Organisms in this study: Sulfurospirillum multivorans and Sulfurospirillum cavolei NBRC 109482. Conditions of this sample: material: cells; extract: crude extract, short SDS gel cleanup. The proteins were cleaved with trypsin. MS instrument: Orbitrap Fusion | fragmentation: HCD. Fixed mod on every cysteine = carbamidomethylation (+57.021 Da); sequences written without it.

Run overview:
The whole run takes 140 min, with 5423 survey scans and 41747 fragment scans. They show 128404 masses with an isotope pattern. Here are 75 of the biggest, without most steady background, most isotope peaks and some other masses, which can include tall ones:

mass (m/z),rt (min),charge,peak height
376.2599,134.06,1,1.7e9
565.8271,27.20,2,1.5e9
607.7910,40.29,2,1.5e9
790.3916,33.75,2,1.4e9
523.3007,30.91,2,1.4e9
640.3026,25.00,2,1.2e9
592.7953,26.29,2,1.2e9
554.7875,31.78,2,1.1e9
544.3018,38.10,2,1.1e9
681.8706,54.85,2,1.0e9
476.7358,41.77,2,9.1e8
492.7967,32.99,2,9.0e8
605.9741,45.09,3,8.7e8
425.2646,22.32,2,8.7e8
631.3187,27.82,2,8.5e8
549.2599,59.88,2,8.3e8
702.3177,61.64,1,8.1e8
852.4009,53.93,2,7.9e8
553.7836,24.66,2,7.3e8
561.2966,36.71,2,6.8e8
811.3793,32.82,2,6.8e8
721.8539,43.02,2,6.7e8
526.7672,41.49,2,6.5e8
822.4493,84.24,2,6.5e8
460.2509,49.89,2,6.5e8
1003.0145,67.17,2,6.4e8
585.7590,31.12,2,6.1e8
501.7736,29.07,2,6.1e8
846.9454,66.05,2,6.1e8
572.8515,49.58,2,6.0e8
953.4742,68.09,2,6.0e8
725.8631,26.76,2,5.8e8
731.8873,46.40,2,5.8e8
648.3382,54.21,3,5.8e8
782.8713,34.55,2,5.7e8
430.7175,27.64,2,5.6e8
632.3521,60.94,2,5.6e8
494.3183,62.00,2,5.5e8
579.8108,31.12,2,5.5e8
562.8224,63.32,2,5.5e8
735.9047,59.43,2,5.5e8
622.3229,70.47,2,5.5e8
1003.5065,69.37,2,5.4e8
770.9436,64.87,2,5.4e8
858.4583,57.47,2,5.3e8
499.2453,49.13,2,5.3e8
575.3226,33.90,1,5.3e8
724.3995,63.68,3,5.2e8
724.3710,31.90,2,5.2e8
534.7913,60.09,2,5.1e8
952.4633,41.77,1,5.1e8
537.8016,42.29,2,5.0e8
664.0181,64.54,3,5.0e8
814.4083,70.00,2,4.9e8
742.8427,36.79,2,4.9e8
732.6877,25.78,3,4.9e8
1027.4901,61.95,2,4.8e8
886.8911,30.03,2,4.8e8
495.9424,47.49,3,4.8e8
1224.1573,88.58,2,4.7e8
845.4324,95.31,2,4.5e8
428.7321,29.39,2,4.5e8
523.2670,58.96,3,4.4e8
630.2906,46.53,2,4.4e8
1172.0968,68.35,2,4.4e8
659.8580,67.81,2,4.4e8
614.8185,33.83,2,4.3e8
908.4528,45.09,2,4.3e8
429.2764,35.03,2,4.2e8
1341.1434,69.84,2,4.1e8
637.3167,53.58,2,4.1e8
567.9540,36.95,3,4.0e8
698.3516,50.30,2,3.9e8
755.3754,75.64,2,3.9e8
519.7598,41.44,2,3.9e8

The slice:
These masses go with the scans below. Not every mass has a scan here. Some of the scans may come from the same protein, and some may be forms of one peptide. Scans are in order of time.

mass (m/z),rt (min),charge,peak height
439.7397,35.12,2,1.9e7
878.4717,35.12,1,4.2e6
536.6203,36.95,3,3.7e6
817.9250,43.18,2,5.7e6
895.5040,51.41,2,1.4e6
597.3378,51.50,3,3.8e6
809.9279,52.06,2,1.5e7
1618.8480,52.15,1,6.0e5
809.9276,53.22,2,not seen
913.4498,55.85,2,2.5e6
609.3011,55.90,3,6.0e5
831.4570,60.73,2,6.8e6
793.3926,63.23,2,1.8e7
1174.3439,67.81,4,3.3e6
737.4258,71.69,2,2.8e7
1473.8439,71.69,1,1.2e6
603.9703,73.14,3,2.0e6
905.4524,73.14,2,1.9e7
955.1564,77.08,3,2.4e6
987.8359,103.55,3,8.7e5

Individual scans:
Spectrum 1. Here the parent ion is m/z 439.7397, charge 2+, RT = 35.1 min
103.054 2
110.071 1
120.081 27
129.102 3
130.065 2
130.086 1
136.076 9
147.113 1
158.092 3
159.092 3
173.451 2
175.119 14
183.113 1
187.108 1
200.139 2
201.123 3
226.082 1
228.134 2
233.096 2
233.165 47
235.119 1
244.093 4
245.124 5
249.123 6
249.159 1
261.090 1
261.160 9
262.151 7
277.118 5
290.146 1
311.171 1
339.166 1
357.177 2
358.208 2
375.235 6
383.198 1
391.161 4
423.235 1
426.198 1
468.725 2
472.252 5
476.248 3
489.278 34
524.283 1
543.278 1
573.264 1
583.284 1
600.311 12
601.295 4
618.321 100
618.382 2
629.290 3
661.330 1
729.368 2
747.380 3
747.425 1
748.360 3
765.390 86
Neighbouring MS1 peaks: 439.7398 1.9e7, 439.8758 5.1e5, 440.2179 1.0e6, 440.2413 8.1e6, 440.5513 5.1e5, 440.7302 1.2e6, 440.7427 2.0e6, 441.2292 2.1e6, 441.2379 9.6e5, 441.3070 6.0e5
Rank 1: IFENLSR - 99%
Protein: Uncharacterized protein (SMUL_1877, A0AA86AP04)
Assignments: 120.081 immonium F, 158.092 y1-17, 175.119 y1, 183.113 internal LS-18, 200.139 internal NL-28, 201.123 internal LS, 226.082 internal EN-18, 228.134 internal NL, 233.165 a2, 244.093 internal EN, 245.124 y2-17, 249.123 internal FE-28, 261.160 b2, 262.151 y2, 277.118 internal FE, 339.166 internal ENL-18, 357.177 internal ENL, 358.208 y3-17, 375.235 y3, 383.198 y6^2, 391.161 internal FEN, 472.252 y4-17, 489.278 y4, 601.295 y5-17, 618.321 y5, 747.380 y6-18, 748.360 y6-17, 765.390 y6

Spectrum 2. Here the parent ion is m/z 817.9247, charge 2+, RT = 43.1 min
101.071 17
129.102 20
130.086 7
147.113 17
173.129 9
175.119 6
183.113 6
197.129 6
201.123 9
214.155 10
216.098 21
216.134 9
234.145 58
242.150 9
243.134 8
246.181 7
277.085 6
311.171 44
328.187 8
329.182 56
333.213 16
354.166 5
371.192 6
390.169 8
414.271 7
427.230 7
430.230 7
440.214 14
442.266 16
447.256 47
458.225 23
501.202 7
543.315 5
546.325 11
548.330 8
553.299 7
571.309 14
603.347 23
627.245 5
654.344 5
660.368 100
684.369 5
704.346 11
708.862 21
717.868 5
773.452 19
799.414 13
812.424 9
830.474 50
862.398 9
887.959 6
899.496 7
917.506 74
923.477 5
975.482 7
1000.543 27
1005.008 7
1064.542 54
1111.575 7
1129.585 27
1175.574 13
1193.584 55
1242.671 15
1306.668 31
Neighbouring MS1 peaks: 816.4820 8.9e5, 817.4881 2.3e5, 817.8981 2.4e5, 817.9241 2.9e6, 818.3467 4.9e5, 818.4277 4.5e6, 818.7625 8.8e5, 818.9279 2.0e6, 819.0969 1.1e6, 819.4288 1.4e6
Rank 1: LSQLEM[Oxidation]SGIGGVNVSK - 99%
Protein: Uncharacterized protein (SMUL_1877, A0AA86AP04)
Assignments: 101.071 immonium Q, 129.102 y1-18, 130.086 y1-17, 147.113 y1, 173.129 a2, 183.113 b2-18, 201.123 b2, 214.155 internal QL-28, 216.098 internal SQ, 216.134 y2-18, 234.145 y2, 242.150 internal QL, 243.134 internal LE, 277.085 internal EM[Oxidation], 311.171 b3-18, 329.182 b3, 333.213 y3, 371.192 internal QLE, 390.169 internal LEM[Oxidation], 414.271 a4, 430.230 y4-17, 442.266 b4, 447.256 y4, 458.225 internal SQLE, 543.315 a5, 546.325 y5, 553.299 b5-18, 571.309 b5, 603.347 y6, 654.344 b6-64, 660.368 y7, 708.862 y14-18^2, 717.868 y14^2, 773.452 y8, 830.474 y9, 862.398 b8, 899.496 y10-18, 917.506 y10, 975.482 b9, 1000.543 y11-64, 1064.542 y11, 1129.585 y12-64, 1175.574 y12-18, 1193.584 y12, 1242.671 y13-64, 1306.668 y13

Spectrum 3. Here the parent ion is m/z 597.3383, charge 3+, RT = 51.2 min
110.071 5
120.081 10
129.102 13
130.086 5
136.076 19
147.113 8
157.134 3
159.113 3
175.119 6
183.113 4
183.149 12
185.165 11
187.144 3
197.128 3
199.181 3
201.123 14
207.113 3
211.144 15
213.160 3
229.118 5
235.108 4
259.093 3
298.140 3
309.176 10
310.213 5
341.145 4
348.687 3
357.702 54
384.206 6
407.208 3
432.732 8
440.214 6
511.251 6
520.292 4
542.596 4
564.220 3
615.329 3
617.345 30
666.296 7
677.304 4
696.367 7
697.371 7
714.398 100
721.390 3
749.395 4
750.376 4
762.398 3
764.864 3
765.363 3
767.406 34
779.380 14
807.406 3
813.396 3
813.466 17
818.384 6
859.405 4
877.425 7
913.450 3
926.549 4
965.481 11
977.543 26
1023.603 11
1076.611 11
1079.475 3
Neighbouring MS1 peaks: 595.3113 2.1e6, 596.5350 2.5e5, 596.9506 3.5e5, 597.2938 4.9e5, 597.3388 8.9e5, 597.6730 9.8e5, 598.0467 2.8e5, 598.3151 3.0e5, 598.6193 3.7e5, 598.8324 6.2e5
Rank 1: KQPNEVAPIVPPLMTR - 99%
Protein: Uncharacterized protein (SMUL_1877, A0AA86AP04)
Assignments: 120.081 b2-18^2, 175.119 y1, 183.149 internal PI-28, 185.165 internal IV-28, 197.128 internal VP, 201.123 internal EV-28, 211.144 internal PI, 213.160 internal IV, 229.118 internal EV, 309.176 y5^2, 310.213 internal PIV, 341.145 internal PNE, 348.687 b6^2, 357.702 y6^2, 384.206 b7^2, 407.208 y3, 432.732 b8^2, 440.214 internal PNEV, 511.251 internal PNEVA, 520.292 y4, 617.345 y5, 696.367 b6, 697.371 y6-17, 714.398 y6, 749.395 b7-18, 750.376 b7-17, 767.406 b7, 813.466 y7, 926.549 y8, 977.543 b9, 1023.603 y9, 1076.611 b10

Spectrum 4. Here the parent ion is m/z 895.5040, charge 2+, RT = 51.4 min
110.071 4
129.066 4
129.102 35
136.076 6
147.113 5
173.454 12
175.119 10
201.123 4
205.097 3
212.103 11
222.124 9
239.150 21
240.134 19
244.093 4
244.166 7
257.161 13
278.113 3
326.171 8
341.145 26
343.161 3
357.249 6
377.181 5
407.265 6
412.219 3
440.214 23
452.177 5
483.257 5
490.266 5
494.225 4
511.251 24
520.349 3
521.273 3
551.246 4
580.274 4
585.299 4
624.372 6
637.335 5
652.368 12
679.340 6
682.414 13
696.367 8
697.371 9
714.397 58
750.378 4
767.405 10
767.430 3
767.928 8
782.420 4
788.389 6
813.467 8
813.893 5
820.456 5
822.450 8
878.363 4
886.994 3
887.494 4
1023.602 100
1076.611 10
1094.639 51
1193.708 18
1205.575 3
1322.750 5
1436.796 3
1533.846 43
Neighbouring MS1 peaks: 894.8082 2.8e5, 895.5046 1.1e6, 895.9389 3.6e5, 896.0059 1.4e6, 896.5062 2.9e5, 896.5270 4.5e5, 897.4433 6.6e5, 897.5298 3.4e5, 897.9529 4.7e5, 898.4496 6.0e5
Same neutral mass as scan 3, in a different charge state and at about the same time. Shared peaks include scan 3's b6, b7, b10, y1, y6, y7 and y9.
Rank 1: KQPNEVAPIVPPLMTR - 99%
Protein: Uncharacterized protein (SMUL_1877, A0AA86AP04)
Assignments: 175.119 y1, 212.103 internal PN, 239.150 b2-18, 240.134 b2-17, 244.093 internal NE, 257.161 b2, 341.145 internal PNE, 343.161 internal NEV, 407.265 internal PIVP, 440.214 internal PNEV, 511.251 internal PNEVA, 580.274 b5-17, 679.340 b6-17, 696.367 b6, 697.371 y6-17, 714.397 y6, 750.378 b7-17, 767.405 b7, 767.430 y14^2, 813.467 y7, 822.450 y15-18^2, 886.994 p-17^2, 887.494 p-17^2 isotope, 1023.602 y9, 1076.611 b10, 1094.639 y10, 1193.708 y11, 1322.750 y12, 1436.796 y13, 1533.846 y14

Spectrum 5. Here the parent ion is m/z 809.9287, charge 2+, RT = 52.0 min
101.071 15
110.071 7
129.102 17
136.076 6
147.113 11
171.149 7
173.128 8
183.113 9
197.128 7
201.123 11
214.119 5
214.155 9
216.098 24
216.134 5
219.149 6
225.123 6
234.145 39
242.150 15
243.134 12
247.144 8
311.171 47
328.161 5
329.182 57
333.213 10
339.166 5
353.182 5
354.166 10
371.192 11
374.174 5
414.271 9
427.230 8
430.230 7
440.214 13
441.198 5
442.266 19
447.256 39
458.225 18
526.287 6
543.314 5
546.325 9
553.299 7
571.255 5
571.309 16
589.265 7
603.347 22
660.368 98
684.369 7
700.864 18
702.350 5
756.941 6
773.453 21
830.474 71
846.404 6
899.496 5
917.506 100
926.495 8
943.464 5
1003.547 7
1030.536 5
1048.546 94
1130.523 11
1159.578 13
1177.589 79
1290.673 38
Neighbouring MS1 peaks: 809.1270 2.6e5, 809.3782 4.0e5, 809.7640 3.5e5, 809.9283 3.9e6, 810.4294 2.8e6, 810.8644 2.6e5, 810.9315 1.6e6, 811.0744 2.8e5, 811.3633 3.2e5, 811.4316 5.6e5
Compared with scan 2, this peptide measures about 15.99 Da lighter. The peaks in common include that scan's y3, y4, y5, y6, y7, y8, y9 and y10. Moved by the same mass: that scan's b8 to 846.404, y11 to 1048.546, y12 to 1177.589, y13 to 1290.673.
Rank 1: LSQLEMSGIGGVNVSK - 99%
Protein: Uncharacterized protein (SMUL_1877, A0AA86AP04)
Assignments: 101.071 immonium Q, 129.102 y1-18, 147.113 y1, 173.128 a2, 183.113 b2-18, 201.123 b2, 214.119 internal VN, 214.155 internal QL-28, 216.098 internal SQ, 216.134 y2-18, 225.123 internal LE-18, 234.145 y2, 242.150 internal QL, 243.134 internal LE, 311.171 b3-18, 328.161 internal GGVN, 329.182 b3, 333.213 y3, 353.182 internal QLE-18, 371.192 internal QLE, 374.174 internal LEM, 414.271 a4, 430.230 y4-17, 442.266 b4, 447.256 y4, 458.225 internal SQLE, 543.314 a5, 546.325 y5, 553.299 b5-18, 571.309 b5, 603.347 y6, 660.368 y7, 700.864 y14-18^2, 702.350 b6, 773.453 y8, 830.474 y9, 846.404 b8, 899.496 y10-18, 917.506 y10, 1030.536 y11-18, 1048.546 y11, 1159.578 y12-18, 1177.589 y12, 1290.673 y13

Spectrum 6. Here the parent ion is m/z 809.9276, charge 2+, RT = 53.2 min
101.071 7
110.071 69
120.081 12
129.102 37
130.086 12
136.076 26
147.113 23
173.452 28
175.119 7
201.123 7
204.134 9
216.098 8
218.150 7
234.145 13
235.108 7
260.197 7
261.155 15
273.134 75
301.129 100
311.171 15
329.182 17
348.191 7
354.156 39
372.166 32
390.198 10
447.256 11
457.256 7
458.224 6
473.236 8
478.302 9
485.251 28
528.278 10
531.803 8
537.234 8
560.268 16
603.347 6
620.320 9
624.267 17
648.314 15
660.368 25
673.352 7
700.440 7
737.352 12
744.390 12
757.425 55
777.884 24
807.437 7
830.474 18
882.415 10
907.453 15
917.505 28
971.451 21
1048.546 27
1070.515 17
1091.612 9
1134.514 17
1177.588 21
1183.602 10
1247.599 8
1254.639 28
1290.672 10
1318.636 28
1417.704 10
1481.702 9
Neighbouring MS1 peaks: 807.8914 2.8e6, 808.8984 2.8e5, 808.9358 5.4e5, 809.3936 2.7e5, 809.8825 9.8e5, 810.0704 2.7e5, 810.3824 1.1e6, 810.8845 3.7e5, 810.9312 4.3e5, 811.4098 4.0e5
Same precursor as scan 5. Shared peaks include that scan's y4, y6, y7, y9, y10, y11, y12 and y13.
Rank 1: LSQLEMSGIGGVNVSK - 99%
Protein: Uncharacterized protein (SMUL_1877, A0AA86AP04)
Assignments: 101.071 immonium Q, 129.102 y1-18, 130.086 y1-17, 147.113 y1, 201.123 b2, 234.145 y2, 311.171 b3-18, 329.182 b3, 447.256 y4, 458.224 internal SQLE, 603.347 y6, 660.368 y7, 830.474 y9, 917.505 y10, 1048.546 y11, 1177.588 y12, 1290.672 y13
Further peaks fit a co-eluting peptide: HYALYYALSM[Oxidation]EGGK [z=2] - 204.134 y2, 261.155 y3, 301.129 b2, 372.166 b3, 390.198 y4, 485.251 b4, 537.234 y5, 624.267 y6, 648.314 b5, 737.352 y7, 882.415 b7, 971.451 y9, 1134.514 y10, 1247.599 y11, 1318.636 y12, 1481.702 y13

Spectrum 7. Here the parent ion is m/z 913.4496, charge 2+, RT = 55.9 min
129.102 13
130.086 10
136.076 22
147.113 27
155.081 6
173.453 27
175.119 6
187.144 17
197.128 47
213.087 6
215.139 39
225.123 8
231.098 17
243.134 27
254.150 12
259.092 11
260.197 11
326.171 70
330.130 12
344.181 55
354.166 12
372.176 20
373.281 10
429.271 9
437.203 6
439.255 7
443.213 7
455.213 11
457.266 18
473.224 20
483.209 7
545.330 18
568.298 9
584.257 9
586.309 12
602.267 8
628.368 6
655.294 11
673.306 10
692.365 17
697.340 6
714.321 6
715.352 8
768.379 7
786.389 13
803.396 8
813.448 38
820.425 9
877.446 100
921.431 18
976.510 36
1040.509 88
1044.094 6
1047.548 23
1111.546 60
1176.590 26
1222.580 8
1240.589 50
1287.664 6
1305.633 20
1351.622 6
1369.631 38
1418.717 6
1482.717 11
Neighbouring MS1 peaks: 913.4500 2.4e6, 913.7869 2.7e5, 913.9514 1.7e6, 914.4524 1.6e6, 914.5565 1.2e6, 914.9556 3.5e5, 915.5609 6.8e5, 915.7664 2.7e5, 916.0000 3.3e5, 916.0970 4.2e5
Rank 1: LTELEEAYGQM[Oxidation]GDLIK - 99%
Protein: Uncharacterized protein (SMUL_1877, A0AA86AP04)
Assignments: 129.102 y1-18, 130.086 y1-17, 136.076 immonium Y, 147.113 y1, 187.144 a2, 197.128 b2-18, 213.087 internal TE-18, 215.139 b2, 225.123 internal EL-18, 231.098 internal TE, 243.134 internal EL, 259.092 internal EE, 260.197 y2, 326.171 b3-18, 330.130 internal EEA, 344.181 b3, 354.166 internal ELE-18, 372.176 internal ELE, 373.281 y3, 429.271 a4, 439.255 b4-18, 443.213 internal LEEA, 457.266 b4, 473.224 internal TELE, 545.330 y5, 568.298 b5-18, 586.309 b5, 628.368 y6-64, 692.365 y6, 697.340 b6-18, 715.352 b6, 768.379 b7-18, 786.389 b7, 803.396 y7-17, 813.448 y8-64, 820.425 y7, 877.446 y8, 976.510 y9-64, 1040.509 y9, 1047.548 y10-64, 1111.546 y10, 1176.590 y11-64, 1222.580 y11-18, 1240.589 y11, 1305.633 y12-64, 1351.622 y12-18, 1369.631 y12, 1418.717 y13-64, 1482.717 y13

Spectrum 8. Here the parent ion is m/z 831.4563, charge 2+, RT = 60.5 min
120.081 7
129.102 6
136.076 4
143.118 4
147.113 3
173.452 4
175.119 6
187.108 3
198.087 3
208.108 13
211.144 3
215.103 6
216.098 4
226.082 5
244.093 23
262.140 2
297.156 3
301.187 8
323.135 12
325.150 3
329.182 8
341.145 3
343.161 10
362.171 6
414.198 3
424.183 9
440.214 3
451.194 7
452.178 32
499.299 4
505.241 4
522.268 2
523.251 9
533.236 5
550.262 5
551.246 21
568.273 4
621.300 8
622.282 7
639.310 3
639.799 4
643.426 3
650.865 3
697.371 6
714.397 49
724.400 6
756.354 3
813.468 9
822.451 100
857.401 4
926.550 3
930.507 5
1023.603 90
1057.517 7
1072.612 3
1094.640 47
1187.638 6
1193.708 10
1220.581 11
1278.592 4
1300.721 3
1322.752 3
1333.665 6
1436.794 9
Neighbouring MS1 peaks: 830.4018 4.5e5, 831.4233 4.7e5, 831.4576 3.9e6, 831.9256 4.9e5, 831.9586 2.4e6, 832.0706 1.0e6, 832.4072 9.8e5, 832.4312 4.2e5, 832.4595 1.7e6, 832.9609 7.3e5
Against scan 3, the neutral mass is about 128.10 Da lighter. The peaks in common include scan 3's y1, y6, y7, y8 and y9. Moved by the same mass: scan 3's b6 to 568.273 (b5 here), b7 to 639.310 (b6 here).
Rank 1: QPNEVAPIVPPLMTR - 99%
Protein: Uncharacterized protein (SMUL_1877, A0AA86AP04)
Assignments: 175.119 y1, 208.108 b2-18, 211.144 internal PI, 216.098 internal NE-28, 226.082 internal NE-18, 244.093 internal NE, 323.135 b3-17, 325.150 internal NEV-18, 341.145 internal PNE, 343.161 internal NEV, 414.198 internal NEVA, 440.214 internal PNEV, 451.194 b4-18, 452.178 b4-17, 550.262 b5-18, 551.246 b5-17, 568.273 b5, 621.300 b6-18, 622.282 b6-17, 639.310 b6, 697.371 y6-17, 714.397 y6, 813.468 y7, 822.451 p-18^2, 926.550 y8, 930.507 b9-18, 1023.603 y9, 1094.640 y10, 1193.708 y11, 1322.752 y12, 1436.794 y13

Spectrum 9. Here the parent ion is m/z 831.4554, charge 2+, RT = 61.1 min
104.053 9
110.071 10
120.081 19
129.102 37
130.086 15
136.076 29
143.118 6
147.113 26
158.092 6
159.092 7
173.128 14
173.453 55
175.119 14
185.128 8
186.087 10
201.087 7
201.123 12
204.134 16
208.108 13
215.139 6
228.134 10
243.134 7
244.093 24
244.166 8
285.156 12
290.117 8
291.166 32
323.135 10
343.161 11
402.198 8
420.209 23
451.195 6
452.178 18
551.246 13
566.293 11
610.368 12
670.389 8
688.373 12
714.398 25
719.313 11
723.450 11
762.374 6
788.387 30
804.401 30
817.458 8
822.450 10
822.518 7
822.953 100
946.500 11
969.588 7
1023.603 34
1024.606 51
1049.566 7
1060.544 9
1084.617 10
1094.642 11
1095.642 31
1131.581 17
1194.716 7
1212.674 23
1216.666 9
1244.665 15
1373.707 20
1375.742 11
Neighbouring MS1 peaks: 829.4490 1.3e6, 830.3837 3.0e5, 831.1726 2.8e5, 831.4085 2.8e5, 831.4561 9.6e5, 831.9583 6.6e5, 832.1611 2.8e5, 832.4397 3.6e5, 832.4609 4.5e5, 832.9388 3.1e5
The same precursor as scan 8. Recurring here: scan 8's y1, y6, y9 and y10.
Rank 1: QPNEVAPIVPPLMTR - 90%
Protein: Uncharacterized protein (SMUL_1877, A0AA86AP04)
Assignments: 104.053 immonium M, 158.092 y1-17, 175.119 y1, 208.108 b2-18, 323.135 b3-17, 343.161 internal NEV, 451.195 b4-18, 452.178 b4-17, 551.246 b5-17, 714.398 y6, 822.450 p-18^2, 822.953 p-17^2, 1023.603 y9, 1094.642 y10

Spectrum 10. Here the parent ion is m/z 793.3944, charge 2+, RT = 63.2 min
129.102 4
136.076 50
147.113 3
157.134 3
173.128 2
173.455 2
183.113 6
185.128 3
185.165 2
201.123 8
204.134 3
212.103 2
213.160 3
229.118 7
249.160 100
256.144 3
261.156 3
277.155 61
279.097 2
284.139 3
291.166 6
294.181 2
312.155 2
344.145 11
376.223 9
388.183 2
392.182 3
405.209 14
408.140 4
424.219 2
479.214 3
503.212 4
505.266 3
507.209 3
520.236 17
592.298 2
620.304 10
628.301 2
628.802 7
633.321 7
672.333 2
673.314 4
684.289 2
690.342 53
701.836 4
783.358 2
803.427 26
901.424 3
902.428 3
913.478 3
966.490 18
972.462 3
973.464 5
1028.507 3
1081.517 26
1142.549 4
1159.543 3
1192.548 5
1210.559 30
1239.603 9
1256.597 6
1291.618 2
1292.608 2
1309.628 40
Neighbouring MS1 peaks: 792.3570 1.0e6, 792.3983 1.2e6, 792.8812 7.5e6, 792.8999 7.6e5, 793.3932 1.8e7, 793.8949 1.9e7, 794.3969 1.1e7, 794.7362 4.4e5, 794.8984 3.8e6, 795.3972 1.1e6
Rank 1: YIVEDYLGLDNSGK - 99%
Protein: Uncharacterized protein (SMUL_1877, A0AA86AP04)
Assignments: 129.102 y1-18, 136.076 immonium Y, 147.113 y1, 185.165 internal IV-28, 201.123 internal VE-28, 204.134 y2, 213.160 internal IV, 229.118 internal VE, 249.160 a2, 277.155 b2, 279.097 internal DY, 291.166 y3, 344.145 internal VED, 376.223 b3, 388.183 y4-17, 392.182 internal DYL, 405.209 y4, 408.140 internal EDY, 503.212 y5-17, 505.266 b4, 507.209 internal VEDY, 520.236 y5, 633.321 y6, 672.333 y7-18, 673.314 y7-17, 690.342 y7, 783.358 b6, 803.427 y8, 966.490 y9, 1081.517 y10, 1192.548 y11-18, 1210.559 y11, 1291.618 y12-18, 1292.608 y12-17, 1309.628 y12

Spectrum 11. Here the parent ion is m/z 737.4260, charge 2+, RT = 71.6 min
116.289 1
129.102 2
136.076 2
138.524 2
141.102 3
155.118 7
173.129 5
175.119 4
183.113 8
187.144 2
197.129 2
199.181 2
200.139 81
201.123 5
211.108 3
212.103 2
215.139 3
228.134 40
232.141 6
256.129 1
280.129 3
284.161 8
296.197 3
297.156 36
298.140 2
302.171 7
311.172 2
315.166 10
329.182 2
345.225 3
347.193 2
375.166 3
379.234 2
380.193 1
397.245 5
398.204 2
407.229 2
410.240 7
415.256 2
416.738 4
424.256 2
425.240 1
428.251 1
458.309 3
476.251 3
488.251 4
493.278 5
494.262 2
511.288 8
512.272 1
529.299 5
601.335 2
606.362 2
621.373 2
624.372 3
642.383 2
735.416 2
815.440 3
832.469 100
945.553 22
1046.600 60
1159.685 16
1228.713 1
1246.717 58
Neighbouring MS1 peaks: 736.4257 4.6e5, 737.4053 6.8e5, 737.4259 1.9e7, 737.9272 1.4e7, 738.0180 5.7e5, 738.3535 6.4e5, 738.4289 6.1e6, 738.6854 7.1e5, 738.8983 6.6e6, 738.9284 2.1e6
Rank 1: NISITLPNYLIGR - 99%
Protein: Uncharacterized protein (SMUL_1877, A0AA86AP04)
Assignments: 136.076 immonium Y, 173.129 internal IS-28, 175.119 y1, 183.113 internal IS-18, 187.144 internal IT-28, 197.129 internal IT-18, 200.139 a2, 201.123 internal IS, 211.108 b2-17, 212.103 internal PN, 215.139 internal IT, 228.134 b2, 232.141 y2, 284.161 internal SIT-18, 297.156 b3-18, 298.140 b3-17, 302.171 internal SIT, 315.166 b3, 345.225 y3, 375.166 internal PNY, 410.240 b4-18, 415.256 internal ISIT, 416.738 y7^2, 428.251 b4, 458.309 y4, 488.251 internal LPNY, 511.288 b5-18, 512.272 b5-17, 529.299 b5, 601.335 internal PNYLI, 621.373 y5, 624.372 b6-18, 642.383 b6, 735.416 y6, 815.440 y7-17, 832.469 y7, 945.553 y8, 1046.600 y9, 1159.685 y10, 1228.713 y11-18, 1246.717 y11

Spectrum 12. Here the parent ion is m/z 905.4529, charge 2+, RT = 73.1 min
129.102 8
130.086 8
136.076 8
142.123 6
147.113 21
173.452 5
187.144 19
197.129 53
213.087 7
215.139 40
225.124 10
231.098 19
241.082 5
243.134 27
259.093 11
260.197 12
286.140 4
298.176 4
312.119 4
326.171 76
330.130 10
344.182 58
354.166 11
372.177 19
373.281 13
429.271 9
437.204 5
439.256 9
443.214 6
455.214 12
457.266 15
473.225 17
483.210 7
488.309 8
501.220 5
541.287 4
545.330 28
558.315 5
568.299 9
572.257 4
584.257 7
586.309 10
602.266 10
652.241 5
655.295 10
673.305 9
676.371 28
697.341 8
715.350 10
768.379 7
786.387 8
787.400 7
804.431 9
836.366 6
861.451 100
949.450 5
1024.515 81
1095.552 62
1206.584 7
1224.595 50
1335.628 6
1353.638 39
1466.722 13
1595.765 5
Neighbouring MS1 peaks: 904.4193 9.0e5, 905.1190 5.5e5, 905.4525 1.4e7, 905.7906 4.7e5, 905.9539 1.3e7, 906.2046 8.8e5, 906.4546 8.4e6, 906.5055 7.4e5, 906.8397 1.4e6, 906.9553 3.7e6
Compared with scan 7, the neutral mass is about 15.99 Da lighter. Shared peaks include scan 7's b4, b5, b6, b7, y1, y2, y3 and y5. Moved by the same mass: that scan's y6 to 676.371, y7 to 804.431, y8 to 861.451, y9 to 1024.515, y10 to 1095.552.
Rank 1: LTELEEAYGQMGDLIK - 99%
Protein: Uncharacterized protein (SMUL_1877, A0AA86AP04)
Assignments: 129.102 y1-18, 130.086 y1-17, 136.076 immonium Y, 147.113 y1, 187.144 a2, 197.129 b2-18, 213.087 internal TE-18, 215.139 b2, 225.124 internal EL-18, 231.098 internal TE, 241.082 internal EE-18, 243.134 internal EL, 259.093 internal EE, 260.197 y2, 286.140 internal GDL, 312.119 internal EEA-18, 326.171 b3-18, 330.130 internal EEA, 344.182 b3, 354.166 internal ELE-18, 372.177 internal ELE, 373.281 y3, 429.271 a4, 439.256 b4-18, 443.214 internal LEEA, 457.266 b4, 473.225 internal TELE, 488.309 y4, 501.220 internal ELEE, 545.330 y5, 558.315 a5, 568.299 b5-18, 586.309 b5, 676.371 y6, 697.341 b6-18, 715.350 b6, 768.379 b7-18, 786.387 b7, 787.400 y7-17, 804.431 y7, 861.451 y8, 949.450 b8, 1024.515 y9, 1095.552 y10, 1206.584 y11-18, 1224.595 y11, 1335.628 y12-18, 1353.638 y12, 1466.722 y13, 1595.765 y14

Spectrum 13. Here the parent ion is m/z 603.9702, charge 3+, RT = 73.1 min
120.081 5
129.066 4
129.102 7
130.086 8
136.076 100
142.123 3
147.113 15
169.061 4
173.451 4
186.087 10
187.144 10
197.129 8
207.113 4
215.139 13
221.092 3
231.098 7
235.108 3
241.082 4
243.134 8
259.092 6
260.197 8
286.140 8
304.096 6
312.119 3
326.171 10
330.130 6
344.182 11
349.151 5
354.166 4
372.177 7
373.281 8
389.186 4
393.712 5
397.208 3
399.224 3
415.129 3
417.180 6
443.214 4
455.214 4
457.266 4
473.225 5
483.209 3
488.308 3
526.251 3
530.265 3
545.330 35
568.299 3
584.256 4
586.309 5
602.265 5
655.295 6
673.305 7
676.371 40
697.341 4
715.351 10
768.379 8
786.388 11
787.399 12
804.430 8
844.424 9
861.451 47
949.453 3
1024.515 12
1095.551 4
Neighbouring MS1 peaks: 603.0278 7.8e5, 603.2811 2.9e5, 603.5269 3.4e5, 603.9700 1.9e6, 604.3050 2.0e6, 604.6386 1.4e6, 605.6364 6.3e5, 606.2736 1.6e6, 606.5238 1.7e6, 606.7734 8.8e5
The same neutral mass as scan 12, at another charge and at about the same time. Recurring here: scan 12's y3, y4, y5, y6, y7, y8, y9 and y10.
Rank 1: LTELEEAYGQMGDLIK - 99%
Protein: Uncharacterized protein (SMUL_1877, A0AA86AP04)
Assignments: 129.102 y1-18, 130.086 y1-17, 136.076 immonium Y, 147.113 y1, 186.087 internal GQ, 187.144 y3^2, 197.129 b2-18, 207.113 internal AY-28, 215.139 b2, 221.092 internal YG, 231.098 internal TE, 235.108 internal AY, 241.082 internal EE-18, 243.134 internal EL, 259.092 internal EE, 260.197 y2, 286.140 internal GDL, 304.096 internal MGD, 312.119 internal EEA-18, 326.171 b3-18, 330.130 internal EEA, 344.182 b3, 349.151 internal YGQ, 354.166 internal ELE-18, 372.177 internal ELE, 373.281 y3, 393.712 y7-18^2, 399.224 internal GDLI, 417.180 internal MGDL, 443.214 internal LEEA, 457.266 b4, 473.225 internal TELE, 488.308 y4, 545.330 y5, 568.299 b5-18, 586.309 b5, 676.371 y6, 697.341 b6-18, 715.351 b6, 768.379 b7-18, 786.388 b7, 787.399 y7-17, 804.430 y7, 844.424 y8-17, 861.451 y8, 949.453 b8, 1024.515 y9, 1095.551 y10

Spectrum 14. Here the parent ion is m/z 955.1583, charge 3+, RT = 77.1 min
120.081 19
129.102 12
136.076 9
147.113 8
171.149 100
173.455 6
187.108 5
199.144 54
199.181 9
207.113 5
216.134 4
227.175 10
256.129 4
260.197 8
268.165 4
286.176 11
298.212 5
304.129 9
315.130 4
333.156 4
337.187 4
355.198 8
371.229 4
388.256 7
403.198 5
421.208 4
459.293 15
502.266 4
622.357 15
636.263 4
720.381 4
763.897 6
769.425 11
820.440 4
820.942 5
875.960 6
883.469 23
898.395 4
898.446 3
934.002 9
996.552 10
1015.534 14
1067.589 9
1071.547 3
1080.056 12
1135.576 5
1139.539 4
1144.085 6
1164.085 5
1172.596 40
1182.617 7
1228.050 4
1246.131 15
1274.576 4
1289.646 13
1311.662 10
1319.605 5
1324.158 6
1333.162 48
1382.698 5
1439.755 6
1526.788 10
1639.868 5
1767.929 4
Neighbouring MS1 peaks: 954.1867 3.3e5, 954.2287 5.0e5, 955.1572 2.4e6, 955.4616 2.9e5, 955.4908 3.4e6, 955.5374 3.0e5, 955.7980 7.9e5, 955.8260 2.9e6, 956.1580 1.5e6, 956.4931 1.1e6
Rank 1: VVSSFGQEYVQLSKEDAINFYAQLK - 99%
Protein: Uncharacterized protein (SMUL_1877, A0AA86AP04)
Assignments: 120.081 immonium F, 129.102 y1-18, 136.076 immonium Y, 147.113 y1, 171.149 a2, 187.108 internal VS, 199.144 b2, 216.134 internal SK, 260.197 y2, 268.165 b3-18, 286.176 b3, 315.130 internal GQE, 333.156 internal FGQ, 355.198 b4-18, 371.229 y3-17, 388.256 y3, 421.208 internal VSSF, 459.293 y4, 502.266 b5-18, 622.357 y5, 720.381 y12^2, 763.897 y13^2, 769.425 y6, 820.440 y14^2, 820.942 y14^2 isotope, 875.960 y15-17^2, 883.469 y7, 934.002 y16^2, 996.552 y8, 1015.534 y17^2, 1067.589 y9, 1071.547 y18-17^2, 1080.056 y18^2, 1135.576 y19-17^2, 1144.085 y19^2, 1164.085 y20-17^2, 1172.596 y20^2, 1182.617 y10, 1246.131 y21^2, 1289.646 y22^2, 1311.662 y11, 1324.158 y23-18^2, 1333.162 y23^2, 1382.698 y24^2, 1439.755 y12, 1526.788 y13, 1639.868 y14, 1767.929 y15

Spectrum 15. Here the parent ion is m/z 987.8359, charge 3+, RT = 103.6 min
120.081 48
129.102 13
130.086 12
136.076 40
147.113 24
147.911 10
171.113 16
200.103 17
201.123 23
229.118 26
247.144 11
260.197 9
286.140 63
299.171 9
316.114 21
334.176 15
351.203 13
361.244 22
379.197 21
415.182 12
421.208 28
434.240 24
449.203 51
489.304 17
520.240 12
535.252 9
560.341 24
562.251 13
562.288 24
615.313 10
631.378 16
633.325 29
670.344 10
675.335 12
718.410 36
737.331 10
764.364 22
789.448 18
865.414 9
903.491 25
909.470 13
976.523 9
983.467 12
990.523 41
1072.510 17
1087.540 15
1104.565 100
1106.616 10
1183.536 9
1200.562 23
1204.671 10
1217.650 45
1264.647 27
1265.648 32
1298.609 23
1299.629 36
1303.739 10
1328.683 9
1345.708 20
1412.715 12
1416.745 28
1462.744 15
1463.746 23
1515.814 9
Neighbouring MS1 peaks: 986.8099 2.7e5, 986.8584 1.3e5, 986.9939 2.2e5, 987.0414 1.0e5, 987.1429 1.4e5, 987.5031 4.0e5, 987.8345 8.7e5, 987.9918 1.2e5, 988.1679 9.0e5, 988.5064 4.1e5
Rank 1: no confident match

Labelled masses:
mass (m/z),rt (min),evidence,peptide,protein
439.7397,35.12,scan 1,IFENLSR,Uncharacterized protein (A0AA86AP04)
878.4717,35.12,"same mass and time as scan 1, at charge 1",IFENLSR,Uncharacterized protein (A0AA86AP04)
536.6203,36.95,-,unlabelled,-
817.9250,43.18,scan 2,LSQLEM[Oxidation]SGIGGVNVSK,Uncharacterized protein (A0AA86AP04)
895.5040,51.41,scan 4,KQPNEVAPIVPPLMTR,Uncharacterized protein (A0AA86AP04)
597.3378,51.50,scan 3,KQPNEVAPIVPPLMTR,Uncharacterized protein (A0AA86AP04)
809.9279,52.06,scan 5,LSQLEMSGIGGVNVSK,Uncharacterized protein (A0AA86AP04)
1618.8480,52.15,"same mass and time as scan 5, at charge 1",LSQLEMSGIGGVNVSK,Uncharacterized protein (A0AA86AP04)
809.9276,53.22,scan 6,LSQLEMSGIGGVNVSK,Uncharacterized protein (A0AA86AP04)
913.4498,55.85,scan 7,LTELEEAYGQM[Oxidation]GDLIK,Uncharacterized protein (A0AA86AP04)
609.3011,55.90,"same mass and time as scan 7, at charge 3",LTELEEAYGQM[Oxidation]GDLIK,Uncharacterized protein (A0AA86AP04)
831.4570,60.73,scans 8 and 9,QPNEVAPIVPPLMTR,Uncharacterized protein (A0AA86AP04)
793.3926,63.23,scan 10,YIVEDYLGLDNSGK,Uncharacterized protein (A0AA86AP04)
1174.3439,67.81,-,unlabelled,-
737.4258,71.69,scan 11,NISITLPNYLIGR,Uncharacterized protein (A0AA86AP04)
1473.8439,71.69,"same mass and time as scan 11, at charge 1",NISITLPNYLIGR,Uncharacterized protein (A0AA86AP04)
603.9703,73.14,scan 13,LTELEEAYGQMGDLIK,Uncharacterized protein (A0AA86AP04)
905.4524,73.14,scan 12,LTELEEAYGQMGDLIK,Uncharacterized protein (A0AA86AP04)
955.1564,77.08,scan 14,VVSSFGQEYVQLSKEDAINFYAQLK,Uncharacterized protein (A0AA86AP04)
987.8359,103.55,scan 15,unlabelled,-

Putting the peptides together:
- Scans 1, 2, 3, 4, 5, 6, 7, 8, 9, 10, 11, 12, 13 and 14: 8 peptides of Uncharacterized protein (SMUL_1877, A0AA86AP04). These scans cover residues 6-50, 54-74, 106-130 and 143-158 of its 174 residues.